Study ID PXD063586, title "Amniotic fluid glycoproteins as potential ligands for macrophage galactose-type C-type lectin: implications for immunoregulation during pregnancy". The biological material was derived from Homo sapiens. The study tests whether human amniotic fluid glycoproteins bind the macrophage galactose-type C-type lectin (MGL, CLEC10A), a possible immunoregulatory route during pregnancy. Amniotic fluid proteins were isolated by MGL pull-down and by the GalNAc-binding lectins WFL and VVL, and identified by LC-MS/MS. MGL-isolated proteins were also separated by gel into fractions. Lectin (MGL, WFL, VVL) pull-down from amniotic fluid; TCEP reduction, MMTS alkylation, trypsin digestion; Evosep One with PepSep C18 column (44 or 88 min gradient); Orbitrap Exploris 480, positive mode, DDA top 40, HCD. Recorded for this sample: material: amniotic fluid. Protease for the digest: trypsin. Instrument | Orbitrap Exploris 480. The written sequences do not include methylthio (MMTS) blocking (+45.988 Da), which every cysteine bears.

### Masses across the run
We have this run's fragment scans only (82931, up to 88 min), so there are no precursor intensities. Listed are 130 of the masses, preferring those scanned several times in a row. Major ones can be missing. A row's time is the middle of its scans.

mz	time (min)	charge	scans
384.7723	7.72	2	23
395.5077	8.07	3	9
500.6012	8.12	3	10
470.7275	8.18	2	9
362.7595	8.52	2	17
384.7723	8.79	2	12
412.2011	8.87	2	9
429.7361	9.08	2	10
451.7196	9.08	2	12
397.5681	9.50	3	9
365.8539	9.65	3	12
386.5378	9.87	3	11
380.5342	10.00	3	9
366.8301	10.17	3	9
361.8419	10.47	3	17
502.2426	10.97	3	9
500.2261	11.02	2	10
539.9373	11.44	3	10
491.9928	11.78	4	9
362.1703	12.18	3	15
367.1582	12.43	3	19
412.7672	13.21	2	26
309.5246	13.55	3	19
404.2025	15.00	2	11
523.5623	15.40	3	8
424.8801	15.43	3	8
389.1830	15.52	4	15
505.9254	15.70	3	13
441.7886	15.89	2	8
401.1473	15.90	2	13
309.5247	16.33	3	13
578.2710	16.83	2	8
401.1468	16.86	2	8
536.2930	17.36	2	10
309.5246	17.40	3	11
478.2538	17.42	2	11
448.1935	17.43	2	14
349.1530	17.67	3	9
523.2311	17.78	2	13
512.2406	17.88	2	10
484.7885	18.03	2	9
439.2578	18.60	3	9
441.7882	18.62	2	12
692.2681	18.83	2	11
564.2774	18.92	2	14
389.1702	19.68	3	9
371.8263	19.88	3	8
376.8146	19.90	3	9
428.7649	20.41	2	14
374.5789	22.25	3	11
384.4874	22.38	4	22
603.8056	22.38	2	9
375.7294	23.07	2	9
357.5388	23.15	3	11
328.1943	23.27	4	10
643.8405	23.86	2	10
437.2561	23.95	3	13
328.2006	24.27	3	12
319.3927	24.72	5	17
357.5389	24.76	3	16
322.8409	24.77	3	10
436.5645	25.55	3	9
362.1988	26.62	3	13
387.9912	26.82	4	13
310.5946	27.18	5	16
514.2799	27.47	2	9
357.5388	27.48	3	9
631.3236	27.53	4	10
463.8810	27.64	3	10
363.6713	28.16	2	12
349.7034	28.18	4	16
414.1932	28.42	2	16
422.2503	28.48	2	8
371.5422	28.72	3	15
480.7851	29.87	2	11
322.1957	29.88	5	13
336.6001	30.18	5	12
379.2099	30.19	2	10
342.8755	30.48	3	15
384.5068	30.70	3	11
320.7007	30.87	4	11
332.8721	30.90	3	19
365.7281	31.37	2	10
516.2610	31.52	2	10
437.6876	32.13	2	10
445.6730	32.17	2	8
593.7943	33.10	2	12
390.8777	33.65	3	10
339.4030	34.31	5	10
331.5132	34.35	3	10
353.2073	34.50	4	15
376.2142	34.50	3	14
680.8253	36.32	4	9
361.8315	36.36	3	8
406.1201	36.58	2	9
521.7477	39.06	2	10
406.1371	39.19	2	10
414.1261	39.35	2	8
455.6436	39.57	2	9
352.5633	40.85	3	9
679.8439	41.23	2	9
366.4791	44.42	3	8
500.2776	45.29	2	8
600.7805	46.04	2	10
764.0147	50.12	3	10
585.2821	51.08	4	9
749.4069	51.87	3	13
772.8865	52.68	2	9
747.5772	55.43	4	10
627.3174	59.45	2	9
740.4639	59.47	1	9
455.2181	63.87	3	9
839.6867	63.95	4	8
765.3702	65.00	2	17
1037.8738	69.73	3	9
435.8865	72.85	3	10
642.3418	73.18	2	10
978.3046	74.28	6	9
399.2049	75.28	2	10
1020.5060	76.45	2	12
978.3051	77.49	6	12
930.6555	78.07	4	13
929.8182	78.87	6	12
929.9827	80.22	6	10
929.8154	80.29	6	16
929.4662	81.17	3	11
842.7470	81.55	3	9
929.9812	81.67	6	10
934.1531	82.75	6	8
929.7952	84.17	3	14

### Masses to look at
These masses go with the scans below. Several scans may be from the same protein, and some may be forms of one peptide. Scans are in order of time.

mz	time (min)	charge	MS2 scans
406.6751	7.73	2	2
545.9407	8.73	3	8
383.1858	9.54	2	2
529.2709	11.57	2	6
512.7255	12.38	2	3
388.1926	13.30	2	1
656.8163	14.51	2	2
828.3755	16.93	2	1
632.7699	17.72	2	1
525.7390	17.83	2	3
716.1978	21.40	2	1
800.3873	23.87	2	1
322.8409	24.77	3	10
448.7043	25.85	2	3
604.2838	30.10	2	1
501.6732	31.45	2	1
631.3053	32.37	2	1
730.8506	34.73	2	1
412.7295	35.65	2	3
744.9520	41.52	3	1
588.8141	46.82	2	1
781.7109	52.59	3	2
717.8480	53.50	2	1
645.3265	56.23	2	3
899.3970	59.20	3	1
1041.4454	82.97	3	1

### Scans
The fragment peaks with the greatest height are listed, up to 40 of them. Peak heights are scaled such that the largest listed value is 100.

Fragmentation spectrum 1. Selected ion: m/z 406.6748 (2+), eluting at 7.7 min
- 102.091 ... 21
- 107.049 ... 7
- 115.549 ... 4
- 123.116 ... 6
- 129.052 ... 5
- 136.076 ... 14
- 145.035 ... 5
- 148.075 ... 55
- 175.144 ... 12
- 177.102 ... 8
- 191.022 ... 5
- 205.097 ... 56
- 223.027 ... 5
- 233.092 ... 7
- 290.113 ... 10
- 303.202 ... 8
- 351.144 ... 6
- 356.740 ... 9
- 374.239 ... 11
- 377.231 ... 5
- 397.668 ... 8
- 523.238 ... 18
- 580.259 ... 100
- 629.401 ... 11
Rank 1: MTGNCLK - very low
Protein: Ribosome biogenesis protein BRX1 homolog (BRIX1, Q8TDN6), if the peptide is right
Interpreted peaks: a2 at 205.097, b2 at 233.092, b3 at 290.113, parent-H2O++ at 397.668, y4 at 523.238, y5 at 580.259

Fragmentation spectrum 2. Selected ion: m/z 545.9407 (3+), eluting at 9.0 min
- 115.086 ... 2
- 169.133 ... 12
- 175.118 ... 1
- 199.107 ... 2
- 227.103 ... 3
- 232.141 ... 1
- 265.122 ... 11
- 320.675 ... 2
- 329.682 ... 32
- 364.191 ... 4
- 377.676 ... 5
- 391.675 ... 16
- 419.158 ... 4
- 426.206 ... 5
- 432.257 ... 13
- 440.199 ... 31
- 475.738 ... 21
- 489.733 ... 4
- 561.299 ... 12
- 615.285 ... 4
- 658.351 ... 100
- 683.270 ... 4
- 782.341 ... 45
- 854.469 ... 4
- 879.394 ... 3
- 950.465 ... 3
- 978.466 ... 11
Rank 1: not identified

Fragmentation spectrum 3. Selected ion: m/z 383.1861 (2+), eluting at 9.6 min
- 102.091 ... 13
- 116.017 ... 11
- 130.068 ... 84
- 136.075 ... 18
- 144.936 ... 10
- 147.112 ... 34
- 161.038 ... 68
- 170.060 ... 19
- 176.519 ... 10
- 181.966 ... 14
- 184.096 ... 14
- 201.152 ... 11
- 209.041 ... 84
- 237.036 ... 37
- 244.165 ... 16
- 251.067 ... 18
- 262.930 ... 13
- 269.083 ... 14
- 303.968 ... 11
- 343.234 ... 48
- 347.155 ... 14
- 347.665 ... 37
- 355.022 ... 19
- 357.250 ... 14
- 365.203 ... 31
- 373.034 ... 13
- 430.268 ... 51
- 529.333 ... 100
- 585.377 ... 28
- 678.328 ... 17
Rank 1: SCVSPVK - high
Protein: Antileukoproteinase (SLPI, P03973)
Interpreted peaks: y1 at 147.112, a2 at 209.041, b2 at 237.036, y3 at 343.234, y4 at 430.268, y5 at 529.333, y6 at 678.328

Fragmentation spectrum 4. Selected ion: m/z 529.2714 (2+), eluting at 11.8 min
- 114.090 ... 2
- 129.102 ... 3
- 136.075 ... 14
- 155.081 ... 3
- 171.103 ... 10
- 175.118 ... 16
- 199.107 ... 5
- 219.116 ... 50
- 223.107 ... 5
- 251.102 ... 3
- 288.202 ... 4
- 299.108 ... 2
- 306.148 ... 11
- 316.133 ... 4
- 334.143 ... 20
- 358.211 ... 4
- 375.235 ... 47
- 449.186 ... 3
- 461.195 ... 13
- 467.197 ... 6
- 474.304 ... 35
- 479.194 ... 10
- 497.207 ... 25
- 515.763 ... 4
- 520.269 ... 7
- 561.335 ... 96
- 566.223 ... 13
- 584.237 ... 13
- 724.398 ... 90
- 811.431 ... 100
Rank 1: AFN[Deamidated]YSSVLR - fairly high / AFN[Deamidated]YSVSLR - very low
The order of two neighbouring residues is in doubt.
Protein: Zinc finger protein 845 (ZNF845, Q96IR2)
Interpreted peaks (best match): imm. Y at 136.075, y1 at 175.118, b2 at 219.116, int. YS-CO at 223.107, int. YS at 251.102, y2 at 288.202, a3 at 306.148, b3-H2O at 316.133, b3 at 334.143, y4 at 474.304, b4-H2O at 479.194, b4 at 497.207, parent-H2O++ at 520.269, y5 at 561.335, b5-H2O at 566.223, b5 at 584.237, y6 at 724.398

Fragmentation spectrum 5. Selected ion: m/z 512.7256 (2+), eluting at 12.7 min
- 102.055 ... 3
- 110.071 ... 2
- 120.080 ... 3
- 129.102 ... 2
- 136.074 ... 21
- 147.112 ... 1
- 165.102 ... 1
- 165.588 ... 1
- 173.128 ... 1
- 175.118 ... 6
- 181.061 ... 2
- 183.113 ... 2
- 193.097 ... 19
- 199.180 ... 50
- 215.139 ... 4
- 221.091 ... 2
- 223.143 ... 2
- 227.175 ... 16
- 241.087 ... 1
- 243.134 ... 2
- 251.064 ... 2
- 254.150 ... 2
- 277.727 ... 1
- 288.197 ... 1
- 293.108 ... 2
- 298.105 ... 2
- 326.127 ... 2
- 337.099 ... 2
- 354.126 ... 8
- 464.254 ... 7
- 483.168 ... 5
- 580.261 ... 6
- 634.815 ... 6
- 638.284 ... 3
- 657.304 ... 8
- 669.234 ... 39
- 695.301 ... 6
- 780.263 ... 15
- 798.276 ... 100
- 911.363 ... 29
Rank 1: LLESEECR - fairly high
Protein: Keratin, type II cytoskeletal 71 (KRT71, Q3SY84) (or a close relative), a common contaminant
Interpreted peaks: imm. E at 102.055, y1 at 175.118, a2 at 199.180, int. LE-CO at 215.139, b2 at 227.175, int. LE at 243.134, y5 at 669.234, y6-H2O at 780.263, y6 at 798.276, y7 at 911.363

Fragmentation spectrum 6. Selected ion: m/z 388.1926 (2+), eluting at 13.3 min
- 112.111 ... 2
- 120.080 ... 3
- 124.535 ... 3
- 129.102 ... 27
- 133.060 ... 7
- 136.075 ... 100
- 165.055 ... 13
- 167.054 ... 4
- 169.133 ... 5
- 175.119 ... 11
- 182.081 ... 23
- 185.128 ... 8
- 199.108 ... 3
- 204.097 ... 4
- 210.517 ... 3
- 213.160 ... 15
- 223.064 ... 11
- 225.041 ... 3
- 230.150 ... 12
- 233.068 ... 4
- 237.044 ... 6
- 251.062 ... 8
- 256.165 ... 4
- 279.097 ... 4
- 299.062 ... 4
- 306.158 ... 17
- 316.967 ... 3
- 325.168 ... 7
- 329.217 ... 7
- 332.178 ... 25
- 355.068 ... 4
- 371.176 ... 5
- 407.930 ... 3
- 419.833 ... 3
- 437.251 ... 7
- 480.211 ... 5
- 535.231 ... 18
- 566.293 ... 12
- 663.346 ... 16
Rank 1: not identified

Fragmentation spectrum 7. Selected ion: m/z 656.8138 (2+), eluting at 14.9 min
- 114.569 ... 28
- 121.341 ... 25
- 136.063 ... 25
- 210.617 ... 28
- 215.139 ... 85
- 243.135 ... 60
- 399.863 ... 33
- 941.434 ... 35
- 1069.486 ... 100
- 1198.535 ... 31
Rank 1: no confident match

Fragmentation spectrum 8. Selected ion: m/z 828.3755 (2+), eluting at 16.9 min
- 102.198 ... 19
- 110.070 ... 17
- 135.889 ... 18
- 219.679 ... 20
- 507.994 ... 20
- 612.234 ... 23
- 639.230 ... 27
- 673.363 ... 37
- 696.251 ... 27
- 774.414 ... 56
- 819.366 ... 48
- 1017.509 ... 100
Rank 1: [Gln->pyro-Glu]-QSESSHGWTGPSTGVR - fairly high
Protein: Filaggrin (FLG, P20930), a common contaminant
Interpreted peaks: imm. H at 110.070, b6 at 639.230, y7 at 673.363, b7 at 696.251, y8 at 774.414, parent-H2O++ at 819.366, y10 at 1017.509

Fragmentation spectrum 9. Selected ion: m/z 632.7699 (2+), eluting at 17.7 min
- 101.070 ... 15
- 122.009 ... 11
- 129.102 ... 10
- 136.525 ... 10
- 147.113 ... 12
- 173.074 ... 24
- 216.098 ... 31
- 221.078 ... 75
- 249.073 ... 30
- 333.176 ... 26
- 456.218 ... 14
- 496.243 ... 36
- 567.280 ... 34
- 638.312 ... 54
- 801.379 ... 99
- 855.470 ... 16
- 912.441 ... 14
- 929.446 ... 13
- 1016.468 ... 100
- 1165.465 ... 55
Rank 1: VCSQYAAYGEK - high
Protein: Vitamin D-binding protein (GC, P02774)
Interpreted peaks: imm. Q at 101.070, y1-H2O at 129.102, y1 at 147.113, int. SQ at 216.098, a2 at 221.078, b2 at 249.073, y3 at 333.176, y8-H2O++ at 456.218, y4 at 496.243, y5 at 567.280, y6 at 638.312, y7 at 801.379, y8 at 929.446, y9 at 1016.468, y10 at 1165.465

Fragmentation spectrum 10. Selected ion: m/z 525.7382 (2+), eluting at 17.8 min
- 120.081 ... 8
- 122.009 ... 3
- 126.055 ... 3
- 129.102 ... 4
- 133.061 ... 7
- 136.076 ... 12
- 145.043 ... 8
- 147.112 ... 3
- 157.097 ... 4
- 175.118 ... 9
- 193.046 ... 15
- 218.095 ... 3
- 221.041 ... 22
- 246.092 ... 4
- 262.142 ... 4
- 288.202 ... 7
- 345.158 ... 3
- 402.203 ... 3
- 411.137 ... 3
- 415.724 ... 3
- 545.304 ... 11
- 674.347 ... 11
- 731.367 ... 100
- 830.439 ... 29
Rank 1: CAVGEQELR - high
Protein: Lactotransferrin (LTF, P02788)
Interpreted peaks: a1 at 122.009, int. VG-CO at 129.102, int. VG at 157.097, y1 at 175.118, a2 at 193.046, b2 at 221.041, y2 at 288.202, y7++ at 415.724, y4 at 545.304, y5 at 674.347, y6 at 731.367, y7 at 830.439

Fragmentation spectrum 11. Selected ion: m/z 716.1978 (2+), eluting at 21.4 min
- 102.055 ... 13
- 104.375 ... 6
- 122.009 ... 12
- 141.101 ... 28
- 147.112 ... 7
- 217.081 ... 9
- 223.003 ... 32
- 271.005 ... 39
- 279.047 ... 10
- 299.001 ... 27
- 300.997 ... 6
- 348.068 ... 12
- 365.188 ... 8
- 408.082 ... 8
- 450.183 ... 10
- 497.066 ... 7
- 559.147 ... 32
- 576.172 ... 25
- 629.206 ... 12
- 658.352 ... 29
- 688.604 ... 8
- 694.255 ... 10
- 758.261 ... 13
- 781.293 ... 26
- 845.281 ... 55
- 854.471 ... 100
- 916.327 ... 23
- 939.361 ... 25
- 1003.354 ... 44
Rank 1: CCESASEDCM[Oxidation]AK via the M+1 peak - high
Protein: Vitamin D-binding protein (GC, P02774)
Interpreted peaks: imm. E at 102.055, a1 at 122.009, y1 at 147.112, a2 at 271.005, b2 at 299.001, y3 at 365.188, y4-CH4SO at 450.183, b4-H2O at 497.066, y5 at 629.206, y6-CH4SO at 694.255, y6 at 758.261, y7 at 845.281, y8 at 916.327, y9-CH4SO at 939.361, y9 at 1003.354

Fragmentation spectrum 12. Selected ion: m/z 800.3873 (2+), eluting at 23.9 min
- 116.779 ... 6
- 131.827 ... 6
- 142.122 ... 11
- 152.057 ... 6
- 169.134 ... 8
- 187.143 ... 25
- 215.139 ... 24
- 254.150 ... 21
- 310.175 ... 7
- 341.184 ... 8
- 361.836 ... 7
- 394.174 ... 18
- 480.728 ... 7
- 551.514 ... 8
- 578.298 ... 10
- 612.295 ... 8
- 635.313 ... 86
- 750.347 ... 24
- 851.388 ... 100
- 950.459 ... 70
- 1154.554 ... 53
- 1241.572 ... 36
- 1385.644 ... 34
Rank 1: LTGSSGFVTDGPGNYK - high
Protein: Attractin (ATRN, O75882)
Interpreted peaks: a2 at 187.143, b2 at 215.139, b3-H2O at 254.150, y2 at 310.175, b4-H2O at 341.184, y5 at 578.298, y12-H2O++ at 612.295, y6 at 635.313, y7 at 750.347, y8 at 851.388, y9 at 950.459, y11 at 1154.554, y12 at 1241.572, y14 at 1385.644

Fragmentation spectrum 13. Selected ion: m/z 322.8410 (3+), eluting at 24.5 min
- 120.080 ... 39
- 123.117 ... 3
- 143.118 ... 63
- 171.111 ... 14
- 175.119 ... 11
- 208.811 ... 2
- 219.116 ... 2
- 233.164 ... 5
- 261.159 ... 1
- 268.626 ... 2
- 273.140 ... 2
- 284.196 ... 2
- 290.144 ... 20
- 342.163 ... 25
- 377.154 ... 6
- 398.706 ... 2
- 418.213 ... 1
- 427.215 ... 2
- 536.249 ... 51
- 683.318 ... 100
Rank 1: IFGLM[Oxidation]VDR - high
Protein: Ankyrin-2 (ANK2, Q01484)
Interpreted peaks: imm. F at 120.080, y1 at 175.119, a2 at 233.164, b2 at 261.159, y4++ at 268.626, y2 at 290.144, y7-H2O++ at 418.213, y7++ at 427.215, y4 at 536.249

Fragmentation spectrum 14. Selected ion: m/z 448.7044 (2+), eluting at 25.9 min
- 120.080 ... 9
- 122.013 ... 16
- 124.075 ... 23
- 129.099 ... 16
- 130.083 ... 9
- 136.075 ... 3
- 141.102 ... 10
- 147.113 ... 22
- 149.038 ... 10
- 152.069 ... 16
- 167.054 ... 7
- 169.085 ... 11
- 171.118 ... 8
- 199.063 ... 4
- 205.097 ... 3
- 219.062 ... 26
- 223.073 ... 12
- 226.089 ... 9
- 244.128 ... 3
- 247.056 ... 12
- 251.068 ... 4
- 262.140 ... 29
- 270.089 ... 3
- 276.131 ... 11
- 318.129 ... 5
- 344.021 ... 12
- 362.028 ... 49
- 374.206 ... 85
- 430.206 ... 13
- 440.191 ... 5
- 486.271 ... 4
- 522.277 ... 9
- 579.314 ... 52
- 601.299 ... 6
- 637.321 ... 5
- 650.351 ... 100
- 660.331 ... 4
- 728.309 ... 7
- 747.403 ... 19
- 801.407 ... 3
Rank 1: CPAGFIDK - high
Protein: Protein delta homolog 1 (DLK1, P80370)
Interpreted peaks: imm. F at 120.080, y1 at 147.113, int. GF at 205.097, a2 at 219.062, y2-H2O at 244.128, b2 at 247.056, y2 at 262.140, y7++ at 374.206, parent-NH3++ at 440.191, int. PAGFI at 486.271, y5 at 579.314, int. PAGFID at 601.299, y6 at 650.351, y7 at 747.403

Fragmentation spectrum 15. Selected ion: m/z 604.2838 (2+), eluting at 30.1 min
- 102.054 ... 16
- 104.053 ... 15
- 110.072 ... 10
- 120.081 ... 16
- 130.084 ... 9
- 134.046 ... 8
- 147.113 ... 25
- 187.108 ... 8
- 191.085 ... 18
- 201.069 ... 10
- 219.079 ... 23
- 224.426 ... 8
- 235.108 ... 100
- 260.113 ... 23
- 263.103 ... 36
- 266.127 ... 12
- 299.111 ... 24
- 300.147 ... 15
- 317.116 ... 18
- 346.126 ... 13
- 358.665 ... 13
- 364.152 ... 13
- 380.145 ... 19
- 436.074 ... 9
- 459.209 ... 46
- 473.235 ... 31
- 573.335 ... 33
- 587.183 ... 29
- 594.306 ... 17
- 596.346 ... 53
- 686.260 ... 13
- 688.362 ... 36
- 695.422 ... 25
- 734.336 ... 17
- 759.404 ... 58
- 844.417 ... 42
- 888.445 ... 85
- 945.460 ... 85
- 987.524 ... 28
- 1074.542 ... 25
Rank 1: DFTCVHQALK - high
Protein: Plasma protease C1 inhibitor (SERPING1, P05155)
Interpreted peaks: imm. H at 110.072, imm. F at 120.081, y1-NH3 at 130.084, y1 at 147.113, a2 at 235.108, b2 at 263.103, int. HQ at 266.127, b3 at 364.152, y8++ at 473.235, y5 at 596.346, y6 at 695.422, y7 at 844.417, y8 at 945.460

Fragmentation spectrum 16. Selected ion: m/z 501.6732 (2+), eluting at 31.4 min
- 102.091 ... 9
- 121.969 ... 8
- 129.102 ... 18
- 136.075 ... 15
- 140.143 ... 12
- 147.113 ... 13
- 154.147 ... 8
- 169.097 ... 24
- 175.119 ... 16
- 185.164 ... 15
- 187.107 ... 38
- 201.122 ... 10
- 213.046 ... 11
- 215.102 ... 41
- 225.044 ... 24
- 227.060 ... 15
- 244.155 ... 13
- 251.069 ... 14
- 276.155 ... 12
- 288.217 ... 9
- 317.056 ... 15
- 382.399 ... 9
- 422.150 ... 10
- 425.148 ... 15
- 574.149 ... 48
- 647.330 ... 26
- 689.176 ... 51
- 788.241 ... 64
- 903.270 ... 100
Rank 1: VDVDCCEK - high
Protein: Lymphocyte antigen 6H (LY6H, O94772)
Interpreted peaks: y1-H2O at 129.102, y1 at 147.113, a2 at 187.107, b2 at 215.102, y2 at 276.155, y3 at 425.148, y4 at 574.149, y5 at 689.176, y6 at 788.241, y7 at 903.270

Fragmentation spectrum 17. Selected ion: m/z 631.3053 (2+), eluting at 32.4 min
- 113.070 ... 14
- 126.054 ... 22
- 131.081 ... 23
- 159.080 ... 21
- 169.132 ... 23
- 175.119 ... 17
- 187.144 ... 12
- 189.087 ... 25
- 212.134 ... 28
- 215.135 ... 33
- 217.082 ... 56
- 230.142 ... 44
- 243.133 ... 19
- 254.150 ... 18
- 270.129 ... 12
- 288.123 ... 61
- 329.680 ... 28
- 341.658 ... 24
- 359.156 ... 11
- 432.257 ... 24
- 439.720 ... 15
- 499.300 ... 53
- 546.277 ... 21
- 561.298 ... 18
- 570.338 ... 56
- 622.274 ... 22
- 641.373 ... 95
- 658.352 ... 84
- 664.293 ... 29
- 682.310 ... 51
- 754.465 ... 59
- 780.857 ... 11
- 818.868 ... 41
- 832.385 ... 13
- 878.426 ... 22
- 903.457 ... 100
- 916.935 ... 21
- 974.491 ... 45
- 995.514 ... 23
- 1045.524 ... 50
Rank 1: SEAACLAAGPGIR - high
Protein: Attractin (ATRN, O75882)
Interpreted peaks: y1 at 175.119, a2 at 189.087, b2 at 217.082, b3 at 288.123, b4 at 359.156, y5 at 499.300, y6 at 570.338, y7 at 641.373, y8 at 754.465, y9 at 903.457, y10 at 974.491, y11 at 1045.524

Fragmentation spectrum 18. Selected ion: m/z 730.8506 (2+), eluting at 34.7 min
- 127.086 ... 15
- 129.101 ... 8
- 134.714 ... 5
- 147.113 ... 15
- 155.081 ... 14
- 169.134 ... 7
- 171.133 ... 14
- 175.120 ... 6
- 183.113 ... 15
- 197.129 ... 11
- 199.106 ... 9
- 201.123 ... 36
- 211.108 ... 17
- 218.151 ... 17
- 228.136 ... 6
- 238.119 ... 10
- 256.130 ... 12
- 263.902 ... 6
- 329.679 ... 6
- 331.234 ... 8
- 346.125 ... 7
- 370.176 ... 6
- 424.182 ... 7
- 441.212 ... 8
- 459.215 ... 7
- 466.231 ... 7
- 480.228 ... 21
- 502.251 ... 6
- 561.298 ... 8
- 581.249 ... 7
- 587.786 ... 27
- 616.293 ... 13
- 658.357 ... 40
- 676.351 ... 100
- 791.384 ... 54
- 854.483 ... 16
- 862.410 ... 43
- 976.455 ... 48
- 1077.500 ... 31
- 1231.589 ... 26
Rank 1: EVGPTNADPVCLAK via the M+1 peak - high
Protein: Ceruloplasmin (CP, P00450)
Interpreted peaks: int. GP-CO at 127.086, y1-H2O at 129.101, y1 at 147.113, int. GP at 155.081, int. PV-CO at 169.134, int. PV at 197.129, int. PT at 199.106, a2 at 201.123, b2-H2O at 211.108, y2 at 218.151, int. GPT-H2O at 238.119, int. GPT at 256.130, y3 at 331.234, int. PVC at 346.125, b5-H2O at 466.231, y4 at 480.228, b6-NH3 at 581.249, y11++ at 587.786, y12++ at 616.293, y6 at 676.351, y7 at 791.384, y8 at 862.410, y9 at 976.455, y10 at 1077.500, y12 at 1231.589

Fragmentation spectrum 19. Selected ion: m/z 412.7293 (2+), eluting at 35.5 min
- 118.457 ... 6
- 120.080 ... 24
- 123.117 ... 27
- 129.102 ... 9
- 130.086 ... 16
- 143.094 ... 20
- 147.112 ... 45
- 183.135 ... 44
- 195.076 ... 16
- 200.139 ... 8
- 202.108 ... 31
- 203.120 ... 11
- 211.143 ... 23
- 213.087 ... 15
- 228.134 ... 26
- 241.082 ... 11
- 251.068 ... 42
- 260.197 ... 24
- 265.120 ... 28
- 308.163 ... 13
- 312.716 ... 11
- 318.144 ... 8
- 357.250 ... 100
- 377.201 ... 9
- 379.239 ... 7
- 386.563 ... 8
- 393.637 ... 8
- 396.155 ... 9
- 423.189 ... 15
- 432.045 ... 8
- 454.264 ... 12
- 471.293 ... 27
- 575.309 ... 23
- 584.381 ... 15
Rank 1: [Gln->pyro-Glu]-QELNPLK - high
Protein: Extracellular glycoprotein lacritin (LACRT, Q9GZZ8)
Interpreted peaks: y1-H2O at 129.102, y1-NH3 at 130.086, y1 at 147.112, a2 at 213.087, b2 at 241.082, y2 at 260.197, y3 at 357.250, y4-NH3 at 454.264, y4 at 471.293, y5 at 584.381

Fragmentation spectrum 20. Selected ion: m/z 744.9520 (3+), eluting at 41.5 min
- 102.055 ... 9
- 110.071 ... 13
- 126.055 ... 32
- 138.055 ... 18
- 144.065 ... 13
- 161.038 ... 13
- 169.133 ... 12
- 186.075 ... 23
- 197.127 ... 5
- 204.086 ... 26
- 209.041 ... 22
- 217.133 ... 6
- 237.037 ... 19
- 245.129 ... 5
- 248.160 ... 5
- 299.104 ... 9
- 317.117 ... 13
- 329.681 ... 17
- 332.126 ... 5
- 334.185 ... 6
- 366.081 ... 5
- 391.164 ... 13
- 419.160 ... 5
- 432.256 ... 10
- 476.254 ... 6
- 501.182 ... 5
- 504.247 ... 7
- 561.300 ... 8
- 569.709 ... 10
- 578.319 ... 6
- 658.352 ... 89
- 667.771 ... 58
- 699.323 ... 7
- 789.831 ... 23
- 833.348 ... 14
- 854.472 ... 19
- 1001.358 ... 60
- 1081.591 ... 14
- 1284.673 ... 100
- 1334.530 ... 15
Rank 1: SCESNSPFPVHPGTAECCTK via the M+1 peak - fairly high
Protein: Vitamin D-binding protein (GC, P02774)
Interpreted peaks: imm. E at 102.055, imm. H at 110.071, a2 at 209.041, b2 at 237.037, y2 at 248.160, int. PVH at 334.185, b3 at 366.081, y9++ at 501.182, y10++ at 569.709, y12++ at 667.771, y14++ at 789.831, y15++ at 833.348, y9 at 1001.358, y12 at 1334.530

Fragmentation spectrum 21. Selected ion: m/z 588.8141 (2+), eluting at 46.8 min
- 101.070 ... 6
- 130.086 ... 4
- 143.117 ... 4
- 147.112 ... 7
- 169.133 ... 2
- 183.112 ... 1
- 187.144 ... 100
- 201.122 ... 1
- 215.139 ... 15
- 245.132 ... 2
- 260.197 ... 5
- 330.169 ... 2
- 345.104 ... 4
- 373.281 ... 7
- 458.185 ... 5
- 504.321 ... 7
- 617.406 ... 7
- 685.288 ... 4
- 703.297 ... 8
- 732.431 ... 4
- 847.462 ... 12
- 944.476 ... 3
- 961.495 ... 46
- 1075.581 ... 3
Rank 1: TLN[Deamidated]N[Deamidated]DIMLIK - fairly high / TLNN[Deamidated]DIMLIK via the M+1 peak - very low
A deamidated peptide is hard to tell from a heavier isotope of the unmodified one.
Protein: Serine protease 1 (PRSS1, P07477)
Interpreted peaks (best match): y1-NH3 at 130.086, y1 at 147.112, a2 at 187.144, b2 at 215.139, int. IM at 245.132, y2 at 260.197, b3 at 330.169, y3 at 373.281, y4 at 504.321, y5 at 617.406, y6 at 732.431, y7 at 847.462, y8-H2O at 944.476, y9 at 1075.581

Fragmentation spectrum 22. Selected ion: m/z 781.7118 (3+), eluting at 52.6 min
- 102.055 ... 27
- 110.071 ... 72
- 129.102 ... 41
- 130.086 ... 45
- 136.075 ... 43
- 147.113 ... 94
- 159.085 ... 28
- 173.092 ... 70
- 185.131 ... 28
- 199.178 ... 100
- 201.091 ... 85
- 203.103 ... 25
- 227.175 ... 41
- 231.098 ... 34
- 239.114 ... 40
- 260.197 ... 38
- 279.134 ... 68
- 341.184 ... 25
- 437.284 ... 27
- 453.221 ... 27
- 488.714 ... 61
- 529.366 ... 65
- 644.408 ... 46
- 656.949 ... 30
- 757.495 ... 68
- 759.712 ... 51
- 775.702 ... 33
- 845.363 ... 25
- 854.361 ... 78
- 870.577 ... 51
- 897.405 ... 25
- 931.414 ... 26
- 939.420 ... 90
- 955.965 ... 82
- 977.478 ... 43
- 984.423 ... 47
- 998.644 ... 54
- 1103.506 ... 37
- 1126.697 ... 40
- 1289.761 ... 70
Rank 1: AETECQNTEYQQLLDIKIR via the M+2 peak - fairly high
Protein: Keratin, type I cytoskeletal 10 (KRT10, P13645) (or a close relative), a common contaminant
Interpreted peaks: imm. E at 102.055, imm. Y at 136.075, a2 at 173.092, b2 at 201.091, y5 at 644.408, y6 at 757.495, y7 at 870.577, y15++ at 955.965, y8 at 998.644, y9 at 1126.697, y10 at 1289.761

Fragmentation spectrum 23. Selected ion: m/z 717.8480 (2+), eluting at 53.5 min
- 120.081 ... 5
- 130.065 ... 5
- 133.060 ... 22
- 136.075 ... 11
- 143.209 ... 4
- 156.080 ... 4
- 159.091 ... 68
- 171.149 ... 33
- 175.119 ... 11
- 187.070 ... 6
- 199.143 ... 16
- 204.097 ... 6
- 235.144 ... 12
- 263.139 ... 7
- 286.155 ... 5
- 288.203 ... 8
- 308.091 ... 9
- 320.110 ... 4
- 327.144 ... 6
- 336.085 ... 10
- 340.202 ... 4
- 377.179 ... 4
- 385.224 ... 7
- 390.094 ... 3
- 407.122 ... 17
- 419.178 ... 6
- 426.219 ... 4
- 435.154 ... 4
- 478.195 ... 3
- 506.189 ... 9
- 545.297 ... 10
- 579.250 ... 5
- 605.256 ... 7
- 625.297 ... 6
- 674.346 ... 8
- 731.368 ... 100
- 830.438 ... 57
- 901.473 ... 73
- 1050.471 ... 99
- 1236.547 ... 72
Against scan 10, the neutral mass is about 384.22 Da heavier. The peaks in common include that scan's y1, y2, y5, y6 and y7. Shifted by that mass: scan 10's b2 to 605.256 (b5 here).
Rank 1: VVWCAVGEQELR - high
Protein: Lactotransferrin (LTF, P02788)
Interpreted peaks: imm. W at 159.091, a2 at 171.149, y1 at 175.119, int. GE at 187.070, b2 at 199.143, int. VW at 286.155, y2 at 288.203, int. WC-CO at 308.091, int. CAV at 320.110, int. WC at 336.085, b3 at 385.224, int. WCA at 407.122, int. VWC at 435.154, int. VWCA at 506.189, b5 at 605.256, y5 at 674.346, y6 at 731.368, y7 at 830.438, y8 at 901.473, y9 at 1050.471, y10 at 1236.547

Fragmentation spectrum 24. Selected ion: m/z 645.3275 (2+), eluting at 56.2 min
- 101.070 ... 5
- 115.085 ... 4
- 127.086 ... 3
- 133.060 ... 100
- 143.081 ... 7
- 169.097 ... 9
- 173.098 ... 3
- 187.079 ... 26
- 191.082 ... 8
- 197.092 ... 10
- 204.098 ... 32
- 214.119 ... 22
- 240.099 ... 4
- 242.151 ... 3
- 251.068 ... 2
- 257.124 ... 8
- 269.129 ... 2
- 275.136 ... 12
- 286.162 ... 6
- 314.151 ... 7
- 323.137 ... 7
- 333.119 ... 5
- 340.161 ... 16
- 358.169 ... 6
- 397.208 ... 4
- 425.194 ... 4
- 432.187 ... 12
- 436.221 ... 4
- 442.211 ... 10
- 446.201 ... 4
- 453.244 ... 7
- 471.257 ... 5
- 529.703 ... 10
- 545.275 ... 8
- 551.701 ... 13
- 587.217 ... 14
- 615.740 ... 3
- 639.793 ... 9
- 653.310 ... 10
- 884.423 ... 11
Rank 1: no reliable match

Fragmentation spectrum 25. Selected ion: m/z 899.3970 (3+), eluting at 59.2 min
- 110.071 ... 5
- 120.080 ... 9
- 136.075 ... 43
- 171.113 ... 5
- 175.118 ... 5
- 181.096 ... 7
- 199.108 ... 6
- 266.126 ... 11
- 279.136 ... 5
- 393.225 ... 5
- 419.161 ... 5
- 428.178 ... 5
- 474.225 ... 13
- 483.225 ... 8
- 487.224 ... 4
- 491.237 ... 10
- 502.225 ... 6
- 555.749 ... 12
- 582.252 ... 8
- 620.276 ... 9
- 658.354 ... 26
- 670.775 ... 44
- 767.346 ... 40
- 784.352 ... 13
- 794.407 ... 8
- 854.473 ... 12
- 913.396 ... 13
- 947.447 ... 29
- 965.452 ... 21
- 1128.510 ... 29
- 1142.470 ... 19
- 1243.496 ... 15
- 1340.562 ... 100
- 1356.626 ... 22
Rank 1: HQPQEFPTYVEPTNDEICEAFR - high
Protein: Vitamin D-binding protein (GC, P02774)
Interpreted peaks: imm. H at 110.071, imm. F at 120.080, imm. Y at 136.075, int. PT-CO at 171.113, y1 at 175.118, int. PT-H2O at 181.096, int. PT at 199.108, b2 at 266.126, y3 at 393.225, int. PTND at 428.178, b8-H2O++ at 474.225, b8++ at 483.225, b4 at 491.237, b9-H2O++ at 555.749, b5 at 620.276, y11++ at 670.775, b6 at 767.346, y6 at 784.352, y7 at 913.396, b8-H2O at 947.447, b8 at 965.452, b9 at 1128.510, y9 at 1142.470, y10 at 1243.496, y11 at 1340.562, b11 at 1356.626

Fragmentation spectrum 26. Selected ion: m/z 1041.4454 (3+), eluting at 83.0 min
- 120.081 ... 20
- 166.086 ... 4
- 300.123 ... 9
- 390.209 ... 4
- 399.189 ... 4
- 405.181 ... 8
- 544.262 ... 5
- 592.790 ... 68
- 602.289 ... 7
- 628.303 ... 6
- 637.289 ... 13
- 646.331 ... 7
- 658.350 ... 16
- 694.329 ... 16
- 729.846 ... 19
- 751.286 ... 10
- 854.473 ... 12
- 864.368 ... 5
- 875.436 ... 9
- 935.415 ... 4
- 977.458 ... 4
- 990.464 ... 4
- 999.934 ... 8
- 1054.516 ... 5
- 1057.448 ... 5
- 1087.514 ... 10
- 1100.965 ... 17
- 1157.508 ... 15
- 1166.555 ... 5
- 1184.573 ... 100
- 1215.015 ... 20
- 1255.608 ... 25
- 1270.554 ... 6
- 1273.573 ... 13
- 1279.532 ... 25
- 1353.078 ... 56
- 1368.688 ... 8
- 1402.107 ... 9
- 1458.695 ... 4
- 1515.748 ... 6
Rank 1: ESTVFEDLSDEAERDEYELLCPDNTR via the M+1 peak - high
Protein: Lactotransferrin (LTF, P02788)
Interpreted peaks: imm. F at 120.081, b3-H2O at 300.123, y3 at 390.209, b4-H2O at 399.189, y5 at 602.289, y6 at 751.286, y7 at 864.368, y15++ at 935.415, y8 at 977.458, y16++ at 999.934, y17++ at 1057.448, y18++ at 1100.965, y19++ at 1157.508, y20++ at 1215.015, y21-H2O++ at 1270.554, y21++ at 1279.532, y22++ at 1353.078

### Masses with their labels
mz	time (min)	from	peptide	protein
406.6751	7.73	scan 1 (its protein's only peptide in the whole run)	MTGNCLK (only a guess)	BRIX1, if the peptide is right (rests on one peptide)
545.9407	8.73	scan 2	unknown	-
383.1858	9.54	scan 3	SCVSPVK	SLPI
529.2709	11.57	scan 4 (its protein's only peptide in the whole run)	AFN[Deamidated]YSSVLR	ZNF845 (rests on one peptide)
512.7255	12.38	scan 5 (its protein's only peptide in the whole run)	LLESEECR	KRT71 (or a close relative), a contaminant (rests on one peptide)
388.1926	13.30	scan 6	unknown	-
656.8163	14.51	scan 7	unknown	-
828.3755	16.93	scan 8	[Gln->pyro-Glu]-QSESSHGWTGPSTGVR	FLG, a contaminant
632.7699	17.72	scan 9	VCSQYAAYGEK	GC
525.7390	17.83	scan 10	CAVGEQELR	LTF
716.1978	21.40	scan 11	CCESASEDCM[Oxidation]AK via the M+1 peak	GC
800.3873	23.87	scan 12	LTGSSGFVTDGPGNYK	ATRN
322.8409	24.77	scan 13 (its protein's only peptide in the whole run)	IFGLM[Oxidation]VDR	ANK2 (rests on one peptide)
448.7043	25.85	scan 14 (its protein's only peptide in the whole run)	CPAGFIDK	DLK1 (rests on one peptide)
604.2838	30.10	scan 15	DFTCVHQALK	SERPING1
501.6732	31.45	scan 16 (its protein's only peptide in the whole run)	VDVDCCEK	LY6H (rests on one peptide)
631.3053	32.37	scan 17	SEAACLAAGPGIR	ATRN
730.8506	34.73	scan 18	EVGPTNADPVCLAK via the M+1 peak	CP
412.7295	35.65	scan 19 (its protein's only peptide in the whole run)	[Gln->pyro-Glu]-QELNPLK	LACRT (rests on one peptide)
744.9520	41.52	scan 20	SCESNSPFPVHPGTAECCTK via the M+1 peak	GC
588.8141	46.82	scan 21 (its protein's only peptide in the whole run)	TLN[Deamidated]N[Deamidated]DIMLIK	PRSS1 (rests on one peptide)
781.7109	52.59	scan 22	AETECQNTEYQQLLDIKIR via the M+2 peak	KRT10 (or a close relative), a contaminant
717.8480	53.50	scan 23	VVWCAVGEQELR	LTF
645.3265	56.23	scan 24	unknown	-
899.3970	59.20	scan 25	HQPQEFPTYVEPTNDEICEAFR	GC
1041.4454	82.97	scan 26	ESTVFEDLSDEAERDEYELLCPDNTR via the M+1 peak	LTF

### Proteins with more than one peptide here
- Scans 9, 11, 20 and 25: 4 peptides of Vitamin D-binding protein (GC, P02774). These scans cover residues 95-114, 128-149, 219-229 and 265-276 of its 474 residues.
- Scans 10, 23 and 26: 3 peptides of Lactotransferrin (LTF, P02788). These scans cover residues 230-255 and 364-375 of its 710 residues.
- Scans 12 and 17: 2 peptides of Attractin (ATRN, O75882). These scans cover residues 138-153 and 653-665 of its 1429 residues.